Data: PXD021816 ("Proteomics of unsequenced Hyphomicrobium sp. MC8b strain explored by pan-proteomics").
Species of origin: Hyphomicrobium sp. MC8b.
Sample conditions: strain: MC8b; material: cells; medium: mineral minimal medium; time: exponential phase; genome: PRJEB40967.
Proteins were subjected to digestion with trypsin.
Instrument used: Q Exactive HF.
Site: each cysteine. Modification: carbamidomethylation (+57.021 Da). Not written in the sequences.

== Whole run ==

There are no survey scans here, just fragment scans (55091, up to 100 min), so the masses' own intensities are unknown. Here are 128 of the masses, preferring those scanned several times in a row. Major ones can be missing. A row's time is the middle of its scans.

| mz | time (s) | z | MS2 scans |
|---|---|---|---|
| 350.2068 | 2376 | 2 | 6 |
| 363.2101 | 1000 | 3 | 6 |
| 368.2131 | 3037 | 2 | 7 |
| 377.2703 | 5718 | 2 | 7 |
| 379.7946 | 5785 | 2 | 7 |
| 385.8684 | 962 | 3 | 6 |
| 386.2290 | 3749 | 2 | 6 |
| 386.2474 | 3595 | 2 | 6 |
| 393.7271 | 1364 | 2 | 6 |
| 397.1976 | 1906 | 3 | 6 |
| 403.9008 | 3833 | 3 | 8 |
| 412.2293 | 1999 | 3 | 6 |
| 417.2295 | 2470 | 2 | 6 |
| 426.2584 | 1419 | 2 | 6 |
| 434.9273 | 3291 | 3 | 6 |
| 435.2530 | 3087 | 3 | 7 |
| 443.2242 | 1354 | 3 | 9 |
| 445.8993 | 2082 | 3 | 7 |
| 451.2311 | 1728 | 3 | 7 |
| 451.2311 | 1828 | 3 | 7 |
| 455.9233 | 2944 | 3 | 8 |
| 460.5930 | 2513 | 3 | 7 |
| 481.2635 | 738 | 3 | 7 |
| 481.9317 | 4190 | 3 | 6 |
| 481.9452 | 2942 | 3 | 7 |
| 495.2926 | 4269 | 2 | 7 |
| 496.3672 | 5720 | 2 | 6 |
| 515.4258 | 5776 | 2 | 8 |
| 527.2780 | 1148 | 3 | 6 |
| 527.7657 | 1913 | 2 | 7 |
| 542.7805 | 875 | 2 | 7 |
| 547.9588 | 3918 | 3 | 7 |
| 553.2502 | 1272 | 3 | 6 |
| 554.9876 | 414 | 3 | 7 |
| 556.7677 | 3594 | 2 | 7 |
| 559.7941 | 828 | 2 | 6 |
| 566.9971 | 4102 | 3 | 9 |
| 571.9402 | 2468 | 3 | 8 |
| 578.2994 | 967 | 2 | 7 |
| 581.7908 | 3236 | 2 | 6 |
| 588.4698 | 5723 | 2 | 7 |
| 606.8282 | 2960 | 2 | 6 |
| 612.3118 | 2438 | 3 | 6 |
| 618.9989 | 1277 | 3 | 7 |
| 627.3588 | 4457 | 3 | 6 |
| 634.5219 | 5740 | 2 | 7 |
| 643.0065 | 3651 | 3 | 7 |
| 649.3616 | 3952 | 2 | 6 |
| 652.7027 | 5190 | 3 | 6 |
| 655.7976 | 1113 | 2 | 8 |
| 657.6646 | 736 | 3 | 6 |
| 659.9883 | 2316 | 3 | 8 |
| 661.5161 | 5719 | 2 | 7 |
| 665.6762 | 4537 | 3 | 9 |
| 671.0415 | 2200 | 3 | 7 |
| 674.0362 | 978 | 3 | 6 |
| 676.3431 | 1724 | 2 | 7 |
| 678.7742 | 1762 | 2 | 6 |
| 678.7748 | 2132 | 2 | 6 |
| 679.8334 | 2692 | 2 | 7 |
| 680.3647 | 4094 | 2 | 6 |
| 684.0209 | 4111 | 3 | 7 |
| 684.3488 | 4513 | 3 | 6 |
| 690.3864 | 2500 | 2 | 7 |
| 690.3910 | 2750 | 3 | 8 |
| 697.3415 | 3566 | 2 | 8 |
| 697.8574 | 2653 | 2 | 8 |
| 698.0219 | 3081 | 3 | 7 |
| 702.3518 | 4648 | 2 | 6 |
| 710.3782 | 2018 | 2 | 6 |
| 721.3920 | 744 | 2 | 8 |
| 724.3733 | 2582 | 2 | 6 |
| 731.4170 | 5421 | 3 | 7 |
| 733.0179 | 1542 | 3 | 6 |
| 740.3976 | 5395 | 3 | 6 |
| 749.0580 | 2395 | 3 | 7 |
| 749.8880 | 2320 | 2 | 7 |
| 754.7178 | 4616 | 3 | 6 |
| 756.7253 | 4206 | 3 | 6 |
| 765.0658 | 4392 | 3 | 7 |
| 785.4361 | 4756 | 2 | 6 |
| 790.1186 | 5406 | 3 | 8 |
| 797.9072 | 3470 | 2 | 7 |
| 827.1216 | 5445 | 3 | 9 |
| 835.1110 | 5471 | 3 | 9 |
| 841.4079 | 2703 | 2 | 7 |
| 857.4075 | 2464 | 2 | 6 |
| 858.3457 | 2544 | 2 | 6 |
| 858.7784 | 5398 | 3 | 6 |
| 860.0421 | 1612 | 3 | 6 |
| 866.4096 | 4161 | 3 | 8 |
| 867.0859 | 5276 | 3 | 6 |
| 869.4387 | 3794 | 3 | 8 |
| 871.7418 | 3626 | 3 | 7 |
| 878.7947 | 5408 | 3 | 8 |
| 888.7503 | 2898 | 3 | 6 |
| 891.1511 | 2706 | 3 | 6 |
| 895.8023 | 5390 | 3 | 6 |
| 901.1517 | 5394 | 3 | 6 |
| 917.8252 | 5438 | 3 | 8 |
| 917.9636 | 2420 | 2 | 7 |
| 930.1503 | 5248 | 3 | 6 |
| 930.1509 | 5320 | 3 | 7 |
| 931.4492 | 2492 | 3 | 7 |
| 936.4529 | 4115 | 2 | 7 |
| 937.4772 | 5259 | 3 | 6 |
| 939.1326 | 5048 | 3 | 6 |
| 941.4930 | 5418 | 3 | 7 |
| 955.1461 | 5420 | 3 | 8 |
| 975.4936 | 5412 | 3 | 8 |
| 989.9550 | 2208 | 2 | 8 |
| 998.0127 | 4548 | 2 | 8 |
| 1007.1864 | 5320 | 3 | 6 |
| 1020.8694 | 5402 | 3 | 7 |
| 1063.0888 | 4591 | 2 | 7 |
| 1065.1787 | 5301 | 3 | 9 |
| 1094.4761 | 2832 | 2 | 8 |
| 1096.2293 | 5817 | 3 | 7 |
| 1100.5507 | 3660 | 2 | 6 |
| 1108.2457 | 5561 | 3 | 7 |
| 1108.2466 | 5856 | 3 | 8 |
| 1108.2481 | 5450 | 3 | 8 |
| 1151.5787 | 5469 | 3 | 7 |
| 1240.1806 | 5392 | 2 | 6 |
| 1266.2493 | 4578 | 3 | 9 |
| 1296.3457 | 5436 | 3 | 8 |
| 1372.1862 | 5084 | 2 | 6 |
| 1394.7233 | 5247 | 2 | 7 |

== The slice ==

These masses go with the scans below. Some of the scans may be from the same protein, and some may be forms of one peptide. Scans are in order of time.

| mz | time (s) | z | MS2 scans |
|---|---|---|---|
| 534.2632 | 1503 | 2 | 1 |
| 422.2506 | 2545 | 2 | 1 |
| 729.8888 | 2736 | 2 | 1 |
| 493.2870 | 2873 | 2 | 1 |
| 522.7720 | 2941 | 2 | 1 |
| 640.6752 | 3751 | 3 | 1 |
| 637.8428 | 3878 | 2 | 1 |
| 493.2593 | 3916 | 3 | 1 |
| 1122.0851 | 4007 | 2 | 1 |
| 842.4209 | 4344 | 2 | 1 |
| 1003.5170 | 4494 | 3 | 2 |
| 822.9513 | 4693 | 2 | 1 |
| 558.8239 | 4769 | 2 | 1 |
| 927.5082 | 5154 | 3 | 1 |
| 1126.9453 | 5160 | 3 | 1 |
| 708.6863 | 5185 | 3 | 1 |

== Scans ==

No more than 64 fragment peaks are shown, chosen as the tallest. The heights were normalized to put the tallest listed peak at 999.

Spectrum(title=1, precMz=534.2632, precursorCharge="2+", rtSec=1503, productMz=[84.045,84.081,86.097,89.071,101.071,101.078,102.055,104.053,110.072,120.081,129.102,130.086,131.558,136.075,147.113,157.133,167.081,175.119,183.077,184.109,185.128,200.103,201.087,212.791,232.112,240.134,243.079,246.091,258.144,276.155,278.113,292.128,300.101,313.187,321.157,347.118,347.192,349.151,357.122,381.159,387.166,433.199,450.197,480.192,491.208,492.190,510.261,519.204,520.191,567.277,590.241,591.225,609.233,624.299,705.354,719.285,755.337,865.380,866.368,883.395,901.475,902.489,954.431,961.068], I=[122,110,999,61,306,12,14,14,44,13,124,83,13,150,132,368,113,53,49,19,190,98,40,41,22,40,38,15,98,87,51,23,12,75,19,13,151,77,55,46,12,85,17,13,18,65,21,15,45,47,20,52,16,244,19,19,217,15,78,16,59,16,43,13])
What it could be:
1. IAQMGGYAEK (confidence 99%)
From: Phosphate-specific transport system accessory protein PhoU (SAMN04488557_0427, A0A1I7MV95, Hyphomicrobium facile)
Interpreted peaks: 84.045 = immonium E-18; 84.081 = immonium K-17; 86.097 = immonium L/I; 101.071 = immonium Q; 102.055 = immonium E; 104.053 = immonium M; 129.102 = y1-18; 130.086 = y1-17; 136.075 = immonium Y; 147.113 = y1; 157.133 = a2; 183.077 = internal-AE-18; 185.128 = b2; 200.103 = internal-AQ; 201.087 = internal-AE; 246.091 = internal-MGG; 258.144 = y2-18; 276.155 = y2; 278.113 = internal-GGY; 292.128 = internal-GYA; 313.187 = b3; 347.192 = y3; 349.151 = internal-GGYA; 433.199 = y8-18^2; 510.261 = y4; 567.277 = y5; 624.299 = y6; 755.337 = y7; 865.380 = y8-18; 866.368 = y8-17; 883.395 = y8; 954.431 = y9

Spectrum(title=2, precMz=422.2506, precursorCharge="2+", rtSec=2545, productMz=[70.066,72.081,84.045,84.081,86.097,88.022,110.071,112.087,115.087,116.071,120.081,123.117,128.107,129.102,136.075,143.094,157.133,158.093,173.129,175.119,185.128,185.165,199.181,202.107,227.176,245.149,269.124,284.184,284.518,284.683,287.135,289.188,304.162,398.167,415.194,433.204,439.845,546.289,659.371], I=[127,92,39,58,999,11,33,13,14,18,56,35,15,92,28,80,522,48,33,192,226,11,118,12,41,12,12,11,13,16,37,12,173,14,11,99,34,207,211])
What it could be:
1. ALLLEER (confidence 85%)
From: ABC transporter (HYPDE_37838, N0B6L2, Hyphomicrobium denitrificans)
Interpreted peaks: 84.045 = immonium E-18; 86.097 = immonium L/I; 112.087 = immonium R-17; 157.133 = a2; 158.093 = y1-17; 175.119 = y1; 185.128 = b2; 199.181 = internal-LL-28; 227.176 = internal-LL; 287.135 = y2-17; 304.162 = y2; 415.194 = y3-18; 433.204 = y3; 546.289 = y4; 659.371 = y5

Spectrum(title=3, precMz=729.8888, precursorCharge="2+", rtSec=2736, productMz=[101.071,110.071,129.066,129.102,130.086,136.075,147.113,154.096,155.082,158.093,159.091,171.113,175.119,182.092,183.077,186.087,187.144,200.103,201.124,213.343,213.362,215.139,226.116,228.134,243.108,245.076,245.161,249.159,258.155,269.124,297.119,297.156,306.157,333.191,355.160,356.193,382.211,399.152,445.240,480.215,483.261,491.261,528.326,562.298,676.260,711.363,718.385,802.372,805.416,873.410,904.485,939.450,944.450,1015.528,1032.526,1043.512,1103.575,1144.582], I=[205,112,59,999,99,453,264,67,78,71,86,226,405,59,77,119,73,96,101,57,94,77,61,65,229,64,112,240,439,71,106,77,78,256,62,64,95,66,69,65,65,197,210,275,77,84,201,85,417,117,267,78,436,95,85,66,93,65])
What it could be:
1. LGGQAQVSGVAGTWK (confidence 99%)
From: histidine kinase (SAMN04488557_1675, A0A1I7NDD5, Hyphomicrobium facile)
Interpreted peaks: 101.071 = immonium Q; 129.102 = y1-18; 130.086 = y1-17; 147.113 = y1; 159.091 = immonium W; 171.113 = b2; 228.134 = b3; 243.108 = internal-GGQ; 333.191 = y2; 356.193 = b4; 491.261 = y4; 562.298 = y5; 718.385 = y7; 805.416 = y8; 904.485 = y9; 1015.528 = y10-17; 1103.575 = y11

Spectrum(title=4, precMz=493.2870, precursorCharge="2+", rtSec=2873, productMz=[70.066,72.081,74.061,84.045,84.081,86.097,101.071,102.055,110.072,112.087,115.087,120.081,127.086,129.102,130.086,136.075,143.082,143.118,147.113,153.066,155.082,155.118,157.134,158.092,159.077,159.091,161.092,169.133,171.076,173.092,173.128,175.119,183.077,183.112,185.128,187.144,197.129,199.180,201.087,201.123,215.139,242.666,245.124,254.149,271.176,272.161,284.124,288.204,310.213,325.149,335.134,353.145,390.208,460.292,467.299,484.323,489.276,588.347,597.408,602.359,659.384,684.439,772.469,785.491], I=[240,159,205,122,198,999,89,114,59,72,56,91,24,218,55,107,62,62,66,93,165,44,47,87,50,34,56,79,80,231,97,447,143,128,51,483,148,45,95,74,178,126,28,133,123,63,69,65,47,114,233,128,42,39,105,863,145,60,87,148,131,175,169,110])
What it could be:
1. EATSLPVLR (confidence 99%)
From: Indole-3-glycerol phosphate synthase (trpC, A0A1I7NW59, Hyphomicrobium facile)
Interpreted peaks: 70.066 = immonium P; 72.081 = immonium V; 74.061 = immonium T; 84.045 = immonium E-18; 86.097 = immonium L/I; 102.055 = a1; 112.087 = immonium R-17; 158.092 = y1-17; 169.133 = internal-PV-28; 173.092 = a2; 173.128 = internal-SL-28; 175.119 = y1; 183.077 = b2-18; 183.112 = internal-SL-18; 197.129 = internal-PV; 201.087 = b2; 201.123 = internal-SL; 242.666 = y4^2; 271.176 = y2-17; 284.124 = b3-18; 288.204 = y2; 310.213 = internal-LPV; 467.299 = y4-17; 484.323 = y4; 597.408 = y5; 684.439 = y6; 785.491 = y7

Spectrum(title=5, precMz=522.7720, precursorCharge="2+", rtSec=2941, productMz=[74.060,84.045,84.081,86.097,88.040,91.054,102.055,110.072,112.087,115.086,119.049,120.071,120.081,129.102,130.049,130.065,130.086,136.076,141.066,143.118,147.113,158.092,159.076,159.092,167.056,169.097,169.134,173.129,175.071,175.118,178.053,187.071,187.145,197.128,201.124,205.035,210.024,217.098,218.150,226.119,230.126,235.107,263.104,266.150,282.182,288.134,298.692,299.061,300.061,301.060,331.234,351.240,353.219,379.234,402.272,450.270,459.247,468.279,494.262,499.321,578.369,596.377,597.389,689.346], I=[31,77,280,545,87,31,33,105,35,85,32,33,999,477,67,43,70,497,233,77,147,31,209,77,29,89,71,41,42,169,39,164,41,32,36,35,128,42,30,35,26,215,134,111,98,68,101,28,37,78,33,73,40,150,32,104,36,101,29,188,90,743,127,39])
What it could be:
1. ADFDPPALAK (confidence 99%)
From: Indole-3-glycerol phosphate synthase (trpC, A0A1I7NW59, Hyphomicrobium facile)
Interpreted peaks: 84.081 = immonium K-17; 86.097 = immonium L/I; 88.040 = immonium D; 120.081 = immonium F; 129.102 = y1-18; 130.086 = y1-17; 147.113 = y1; 159.076 = a2; 169.097 = internal-PA; 187.071 = b2; 201.124 = y2-17; 218.150 = y2; 235.107 = internal-DF-28; 263.104 = internal-DF; 266.150 = internal-PPA; 282.182 = internal-PAL; 298.692 = y6^2; 331.234 = y3; 353.219 = internal-PALA; 379.234 = internal-PPAL; 402.272 = y4; 450.270 = internal-PPALA; 499.321 = y5; 596.377 = y6

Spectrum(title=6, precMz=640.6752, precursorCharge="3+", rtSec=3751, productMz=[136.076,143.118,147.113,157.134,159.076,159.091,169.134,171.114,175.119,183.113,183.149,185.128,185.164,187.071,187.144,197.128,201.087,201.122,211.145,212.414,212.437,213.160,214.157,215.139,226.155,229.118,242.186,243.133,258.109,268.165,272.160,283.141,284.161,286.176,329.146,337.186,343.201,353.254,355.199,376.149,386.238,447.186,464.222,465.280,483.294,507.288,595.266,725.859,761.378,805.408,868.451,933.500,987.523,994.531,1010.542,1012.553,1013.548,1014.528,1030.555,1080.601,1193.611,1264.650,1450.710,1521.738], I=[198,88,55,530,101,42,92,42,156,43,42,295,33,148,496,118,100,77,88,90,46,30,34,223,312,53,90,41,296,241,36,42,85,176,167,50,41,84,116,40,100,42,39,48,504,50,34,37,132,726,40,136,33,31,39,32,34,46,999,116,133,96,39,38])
What it could be:
1. ALAIAGETYPKPLMTGMR (confidence 90%)
From: Phosphate-specific transport system accessory protein PhoU (SAMN04488557_0427, A0A1I7MV95, Hyphomicrobium facile)
Interpreted peaks: 136.076 = immonium Y; 157.134 = a2; 175.119 = y1; 185.128 = b2; 258.109 = internal-AGE; 464.222 = y4; 595.266 = y5; 805.408 = y7; 868.451 = y16^2; 933.500 = y8; 987.523 = b10; 1012.553 = y9-18; 1013.548 = y9-18 isotope; 1030.555 = y9; 1193.611 = y10

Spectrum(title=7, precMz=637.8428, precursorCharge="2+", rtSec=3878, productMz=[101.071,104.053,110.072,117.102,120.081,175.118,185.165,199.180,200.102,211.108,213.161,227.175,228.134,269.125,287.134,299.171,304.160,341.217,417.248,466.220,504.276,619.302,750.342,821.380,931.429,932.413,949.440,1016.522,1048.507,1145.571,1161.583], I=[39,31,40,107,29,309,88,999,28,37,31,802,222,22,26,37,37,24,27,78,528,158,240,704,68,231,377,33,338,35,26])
What it could be:
1. LLVQAM(+15.99)DALER (confidence 99%)
From: Phosphate-specific transport system accessory protein PhoU (SAMN04488557_0427, A0A1I7MV95, Hyphomicrobium facile)
Interpreted peaks: 101.071 = immonium Q; 104.053 = immonium M; 175.118 = y1; 185.165 = internal-LV-28; 199.180 = a2; 200.102 = internal-QA; 213.161 = internal-LV; 227.175 = b2; 228.134 = internal-VQ; 287.134 = y2-17; 299.171 = internal-VQA; 304.160 = y2; 341.217 = internal-LVQ; 417.248 = y3; 466.220 = y8-18^2; 750.342 = y6; 821.380 = y7; 931.429 = y8-18; 932.413 = y8-17; 949.440 = y8; 1048.507 = y9; 1161.583 = y10

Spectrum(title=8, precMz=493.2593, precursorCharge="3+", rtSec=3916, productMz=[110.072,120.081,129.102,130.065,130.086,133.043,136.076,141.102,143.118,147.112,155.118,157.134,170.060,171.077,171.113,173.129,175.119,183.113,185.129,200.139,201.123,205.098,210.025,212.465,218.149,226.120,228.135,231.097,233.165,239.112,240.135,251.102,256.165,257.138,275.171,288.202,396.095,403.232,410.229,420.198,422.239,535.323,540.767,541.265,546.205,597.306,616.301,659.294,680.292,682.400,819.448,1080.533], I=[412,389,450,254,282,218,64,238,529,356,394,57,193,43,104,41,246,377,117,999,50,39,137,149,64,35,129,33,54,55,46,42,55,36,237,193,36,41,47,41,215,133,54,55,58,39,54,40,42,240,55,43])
What it could be:
1. NIGLCTHFLFGAK (confidence 65%)
2. NIGICTHFLFGAK (confidence 35%)
The sequence fits with Ile and with Leu.
From: Phosphate-specific transport system accessory protein PhoU (SAMN04488557_0427, A0A1I7MV95, Hyphomicrobium facile)
Interpreted peaks (top candidate): 110.072 = immonium H; 120.081 = immonium F; 129.102 = y1-18; 130.086 = y1-17; 133.043 = immonium C(cam); 143.118 = internal-IG-28; 147.112 = y1; 171.113 = internal-IG; 200.139 = a2; 201.123 = y2-17; 205.098 = internal-FG; 218.149 = y2; 228.135 = b2; 239.112 = internal-TH; 275.171 = y3; 410.229 = y7^2; 422.239 = y4; 535.323 = y5; 540.767 = y9^2; 541.265 = y9^2 isotope; 597.306 = y10^2; 819.448 = y7; 1080.533 = y9

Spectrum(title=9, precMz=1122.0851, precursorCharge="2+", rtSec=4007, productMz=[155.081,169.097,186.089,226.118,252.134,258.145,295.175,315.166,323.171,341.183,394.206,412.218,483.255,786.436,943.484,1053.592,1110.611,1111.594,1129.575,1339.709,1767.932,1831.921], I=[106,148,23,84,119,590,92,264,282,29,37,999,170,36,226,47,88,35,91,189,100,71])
What it could be: unidentified

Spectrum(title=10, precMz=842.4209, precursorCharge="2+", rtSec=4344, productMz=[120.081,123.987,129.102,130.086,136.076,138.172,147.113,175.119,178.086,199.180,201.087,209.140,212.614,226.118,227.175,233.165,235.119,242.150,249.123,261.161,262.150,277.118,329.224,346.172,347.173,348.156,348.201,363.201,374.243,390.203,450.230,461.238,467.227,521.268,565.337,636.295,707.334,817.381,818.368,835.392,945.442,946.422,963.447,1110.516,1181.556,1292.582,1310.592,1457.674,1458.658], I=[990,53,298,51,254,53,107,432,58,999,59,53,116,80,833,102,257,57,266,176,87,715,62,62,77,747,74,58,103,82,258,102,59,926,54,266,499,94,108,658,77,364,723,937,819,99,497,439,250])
What it could be:
1. LIFEAFQQADASTSR (confidence 50%)
2. IIFEAFQQADASTSR (confidence 50%)
The sequence fits with Ile and with Leu.
From: histidine kinase (SAMN04488557_1675, A0A1I7NDD5, Hyphomicrobium facile)
Interpreted peaks (top candidate): 120.081 = immonium F; 175.119 = y1; 199.180 = a2; 201.087 = internal-EA; 227.175 = b2; 233.165 = internal-IF-28; 249.123 = internal-FE-28; 261.161 = internal-IF; 262.150 = y2; 277.118 = internal-FE; 346.172 = y3-17; 347.173 = internal-AFQ; 348.156 = internal-FEA; 363.201 = y3; 374.243 = b3; 390.203 = internal-IFE; 450.230 = y4; 461.238 = internal-IFEA; 521.268 = y5; 636.295 = y6; 707.334 = y7; 817.381 = y8-18; 818.368 = y8-17; 835.392 = y8; 945.442 = y9-18; 946.422 = y9-17; 963.447 = y9; 1110.516 = y10; 1181.556 = y11; 1292.582 = y12-18; 1310.592 = y12; 1457.674 = y13

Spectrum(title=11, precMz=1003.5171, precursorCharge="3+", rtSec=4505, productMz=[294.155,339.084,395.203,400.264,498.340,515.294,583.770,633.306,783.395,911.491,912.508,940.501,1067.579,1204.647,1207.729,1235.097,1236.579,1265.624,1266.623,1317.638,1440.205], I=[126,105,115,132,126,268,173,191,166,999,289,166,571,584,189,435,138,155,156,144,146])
What it could be:
1. IGDHTTNIAENVYYLVHGVPIADDRPK isolated at M+1 (confidence 90%)
From: Phosphate-specific transport system accessory protein PhoU (SAMN04488557_0427, A0A1I7MV95, Hyphomicrobium facile)
Interpreted peaks: 294.155 = internal-VHG; 400.264 = y3; 515.294 = y4; 583.770 = b11^2; 633.306 = b12^2; 911.491 = y8; 912.508 = y16-18^2; 1067.579 = y10; 1204.647 = y11; 1265.624 = b12; 1266.623 = b12 isotope

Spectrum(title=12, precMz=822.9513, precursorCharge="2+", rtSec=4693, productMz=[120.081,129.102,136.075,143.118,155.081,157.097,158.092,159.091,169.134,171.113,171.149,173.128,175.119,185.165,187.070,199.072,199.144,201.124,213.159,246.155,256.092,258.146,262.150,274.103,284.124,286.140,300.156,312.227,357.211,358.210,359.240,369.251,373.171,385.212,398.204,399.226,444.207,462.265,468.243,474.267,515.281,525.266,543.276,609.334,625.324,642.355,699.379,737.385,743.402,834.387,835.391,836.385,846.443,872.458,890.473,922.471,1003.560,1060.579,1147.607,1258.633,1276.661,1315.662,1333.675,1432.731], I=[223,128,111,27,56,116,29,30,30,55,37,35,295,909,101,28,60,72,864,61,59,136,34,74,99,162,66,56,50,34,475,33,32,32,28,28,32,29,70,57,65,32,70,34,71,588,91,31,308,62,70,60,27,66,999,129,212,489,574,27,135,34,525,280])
What it could be:
1. IVVGESGIFTPADIAR (confidence 99%)
From: a variant or close relative of Indole-3-glycerol phosphate synthase (trpC, A0A1I7NW59, Hyphomicrobium facile)
Interpreted peaks: 120.081 = immonium F; 129.102 = internal-VG-28; 143.118 = internal-GI-28; 157.097 = internal-VG; 158.092 = y1-17; 171.113 = internal-GI; 171.149 = internal-VV-28; 175.119 = y1; 185.165 = a2; 187.070 = internal-GE; 199.144 = internal-VV; 213.159 = b2; 246.155 = y2; 256.092 = internal-GES-18; 258.146 = internal-SGI; 274.103 = internal-GES; 284.124 = internal-PAD; 286.140 = internal-VGE; 300.156 = internal-ADI; 312.227 = b3; 359.240 = y3; 369.251 = b4; 373.171 = internal-VGES; 468.243 = internal-PADIA; 474.267 = y4; 625.324 = y6-17; 743.402 = y7; 872.458 = y8-18; 890.473 = y8; 1060.579 = y10; 1147.607 = y11; 1258.633 = y12-18; 1276.661 = y12; 1315.662 = y13-18; 1333.675 = y13; 1432.731 = y14

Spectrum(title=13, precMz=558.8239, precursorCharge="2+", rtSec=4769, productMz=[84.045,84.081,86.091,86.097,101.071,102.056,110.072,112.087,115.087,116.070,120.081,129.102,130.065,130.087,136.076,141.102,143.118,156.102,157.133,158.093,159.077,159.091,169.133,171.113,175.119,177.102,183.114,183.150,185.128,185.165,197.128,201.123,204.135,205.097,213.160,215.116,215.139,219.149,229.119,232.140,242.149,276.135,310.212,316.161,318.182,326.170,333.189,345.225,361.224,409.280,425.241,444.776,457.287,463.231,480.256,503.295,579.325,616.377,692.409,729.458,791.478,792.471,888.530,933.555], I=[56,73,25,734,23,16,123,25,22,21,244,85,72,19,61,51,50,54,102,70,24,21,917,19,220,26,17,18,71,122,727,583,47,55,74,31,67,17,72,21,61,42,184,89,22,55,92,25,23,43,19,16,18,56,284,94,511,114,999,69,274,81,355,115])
What it could be:
1. DIPVIVFTGR (confidence 99%)
From: histidine kinase (SAMN04488557_1675, A0A1I7NDD5, Hyphomicrobium facile)
Interpreted peaks: 86.097 = immonium L/I; 112.087 = immonium R-17; 120.081 = immonium F; 158.093 = y1-17; 159.077 = internal-TG; 169.133 = internal-PV-28; 175.119 = y1; 185.165 = internal-VI-28; 197.128 = internal-PV; 201.123 = a2; 213.160 = internal-VI; 215.116 = y2-17; 229.119 = b2; 232.140 = y2; 310.212 = internal-IPV; 316.161 = y3-17; 326.170 = b3; 333.189 = y3; 409.280 = internal-PVIV; 425.241 = b4; 463.231 = y4-17; 480.256 = y4; 579.325 = y5; 692.409 = y6; 791.478 = y7; 888.530 = y8

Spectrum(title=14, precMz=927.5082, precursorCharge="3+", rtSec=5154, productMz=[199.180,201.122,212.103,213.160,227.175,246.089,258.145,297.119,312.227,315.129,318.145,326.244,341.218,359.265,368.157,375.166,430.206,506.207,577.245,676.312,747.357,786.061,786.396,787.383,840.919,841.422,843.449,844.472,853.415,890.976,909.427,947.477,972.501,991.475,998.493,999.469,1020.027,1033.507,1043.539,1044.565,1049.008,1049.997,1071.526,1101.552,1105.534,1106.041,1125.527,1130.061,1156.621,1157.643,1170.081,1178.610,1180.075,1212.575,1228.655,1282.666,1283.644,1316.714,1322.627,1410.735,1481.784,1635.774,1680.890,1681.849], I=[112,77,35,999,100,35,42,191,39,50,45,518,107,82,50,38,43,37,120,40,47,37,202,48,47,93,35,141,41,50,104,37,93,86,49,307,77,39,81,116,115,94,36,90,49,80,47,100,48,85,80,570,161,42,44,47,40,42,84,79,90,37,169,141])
What it could be: no confident match

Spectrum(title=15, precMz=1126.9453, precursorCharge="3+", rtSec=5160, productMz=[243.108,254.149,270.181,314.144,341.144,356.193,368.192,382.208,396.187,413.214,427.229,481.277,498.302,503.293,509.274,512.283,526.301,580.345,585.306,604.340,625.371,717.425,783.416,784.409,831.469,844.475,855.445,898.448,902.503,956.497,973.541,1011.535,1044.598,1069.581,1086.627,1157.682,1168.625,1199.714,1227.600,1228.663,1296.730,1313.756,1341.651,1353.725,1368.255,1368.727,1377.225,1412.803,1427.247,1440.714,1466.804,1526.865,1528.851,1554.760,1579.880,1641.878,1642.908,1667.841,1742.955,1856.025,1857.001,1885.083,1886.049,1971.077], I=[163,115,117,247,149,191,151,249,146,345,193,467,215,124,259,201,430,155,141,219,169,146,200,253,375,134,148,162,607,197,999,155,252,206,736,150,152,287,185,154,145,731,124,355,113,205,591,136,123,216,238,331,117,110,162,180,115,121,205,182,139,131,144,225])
What it could be:
1. LGGQAVVPGVGGTWKDLTDNVNLLAANLTTQVR isolated at M+1 (confidence 99%)
From: histidine kinase (SAMN04488557_1675, A0A1I7NDD5, Hyphomicrobium facile)
Interpreted peaks: 243.108 = internal-GGQ; 254.149 = internal-VPG; 270.181 = internal-AVV; 314.144 = internal-GGQA; 356.193 = b4; 368.192 = internal-PGVGG; 427.229 = b5; 498.302 = a6; 503.293 = y4; 509.274 = b6-17; 526.301 = b6; 604.340 = y5; 625.371 = b7; 717.425 = y6; 831.469 = y7; 902.503 = y8; 973.541 = y9; 1086.627 = y10; 1199.714 = y11; 1296.730 = y12-17; 1313.756 = y12; 1368.727 = y26-17^2; 1377.225 = y26^2; 1412.803 = y13; 1526.865 = y14; 1641.878 = y15; 1742.955 = y16; 1856.025 = y17; 1971.077 = y18

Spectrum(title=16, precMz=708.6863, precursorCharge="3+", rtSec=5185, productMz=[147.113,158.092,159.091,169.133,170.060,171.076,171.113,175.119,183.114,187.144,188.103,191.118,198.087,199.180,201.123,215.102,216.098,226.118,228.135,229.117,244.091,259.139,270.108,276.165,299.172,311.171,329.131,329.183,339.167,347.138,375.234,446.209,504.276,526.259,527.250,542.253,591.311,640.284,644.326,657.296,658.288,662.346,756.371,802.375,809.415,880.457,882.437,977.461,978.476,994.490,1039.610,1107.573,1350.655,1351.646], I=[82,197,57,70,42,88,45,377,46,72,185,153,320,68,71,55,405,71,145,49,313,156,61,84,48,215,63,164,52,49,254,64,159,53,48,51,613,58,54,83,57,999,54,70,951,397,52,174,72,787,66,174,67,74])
What it could be:
1. NTINTMVDQLNAFASEVTR (confidence 99%)
From: histidine kinase (SAMN04488557_1675, A0A1I7NDD5, Hyphomicrobium facile)
Interpreted peaks: 158.092 = y1-17; 175.119 = y1; 183.114 = internal-VT-18; 188.103 = a2; 198.087 = b2-18; 201.123 = internal-VT; 215.102 = internal-VD; 216.098 = b2; 228.135 = internal-IN; 229.117 = internal-EV; 244.091 = internal-DQ; 259.139 = y2-17; 276.165 = y2; 299.172 = internal-LNA; 311.171 = b3-18; 329.183 = b3; 347.138 = internal-NTM; 375.234 = y3; 446.209 = internal-NTMV; 504.276 = y4; 526.259 = b5-18; 527.250 = b5-17; 591.311 = y5; 644.326 = y6-18; 657.296 = b6-18; 658.288 = b6-17; 662.346 = y6; 756.371 = b7-18; 809.415 = y7; 880.457 = y8; 977.461 = y9-17; 994.490 = y9; 1107.573 = y10; 1350.655 = y12

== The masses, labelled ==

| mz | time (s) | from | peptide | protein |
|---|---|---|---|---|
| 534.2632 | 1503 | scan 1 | IAQMGGYAEK | Phosphate-specific transport system accessory protein PhoU (A0A1I7MV95) |
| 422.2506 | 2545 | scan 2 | ALLLEER | ABC transporter (N0B6L2) |
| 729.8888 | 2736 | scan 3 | LGGQAQVSGVAGTWK | histidine kinase (A0A1I7NDD5) |
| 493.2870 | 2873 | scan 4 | EATSLPVLR | trpC |
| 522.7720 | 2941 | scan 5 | ADFDPPALAK | trpC |
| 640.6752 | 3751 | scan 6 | ALAIAGETYPKPLMTGMR | Phosphate-specific transport system accessory protein PhoU (A0A1I7MV95) |
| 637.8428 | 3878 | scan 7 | LLVQAM(+15.99)DALER | Phosphate-specific transport system accessory protein PhoU (A0A1I7MV95) |
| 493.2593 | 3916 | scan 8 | NIGLCTHFLFGAK (I or L uncertain) | Phosphate-specific transport system accessory protein PhoU (A0A1I7MV95) |
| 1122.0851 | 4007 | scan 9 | unassigned | - |
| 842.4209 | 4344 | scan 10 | LIFEAFQQADASTSR (I or L uncertain) | histidine kinase (A0A1I7NDD5) |
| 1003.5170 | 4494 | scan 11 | IGDHTTNIAENVYYLVHGVPIADDRPK isolated at M+1 | Phosphate-specific transport system accessory protein PhoU (A0A1I7MV95) |
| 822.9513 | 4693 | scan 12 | IVVGESGIFTPADIAR | a variant or close relative of trpC |
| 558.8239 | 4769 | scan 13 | DIPVIVFTGR | histidine kinase (A0A1I7NDD5) |
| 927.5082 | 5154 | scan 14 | unassigned | - |
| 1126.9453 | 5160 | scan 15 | LGGQAVVPGVGGTWKDLTDNVNLLAANLTTQVR isolated at M+1 | histidine kinase (A0A1I7NDD5) |
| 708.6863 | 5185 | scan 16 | NTINTMVDQLNAFASEVTR | histidine kinase (A0A1I7NDD5) |

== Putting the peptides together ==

- Scans 1, 6, 7, 8 and 11: 5 peptides of Phosphate-specific transport system accessory protein PhoU (SAMN04488557_0427, A0A1I7MV95, Hyphomicrobium facile). These scans cover residues 20-40, 108-125, 181-193 and 198-224 of its 237 residues.
- Scans 3, 10, 13, 15 and 16: 5 peptides of histidine kinase (SAMN04488557_1675, A0A1I7NDD5, Hyphomicrobium facile). These scans cover residues 271-303, 455-469, 610-628, 1411-1425 and 1706-1715 of its 1898 residues.
- Scans 4, 5 and 12: 3 peptides of Indole-3-glycerol phosphate synthase (trpC, A0A1I7NW59, Hyphomicrobium facile) or of its close relatives.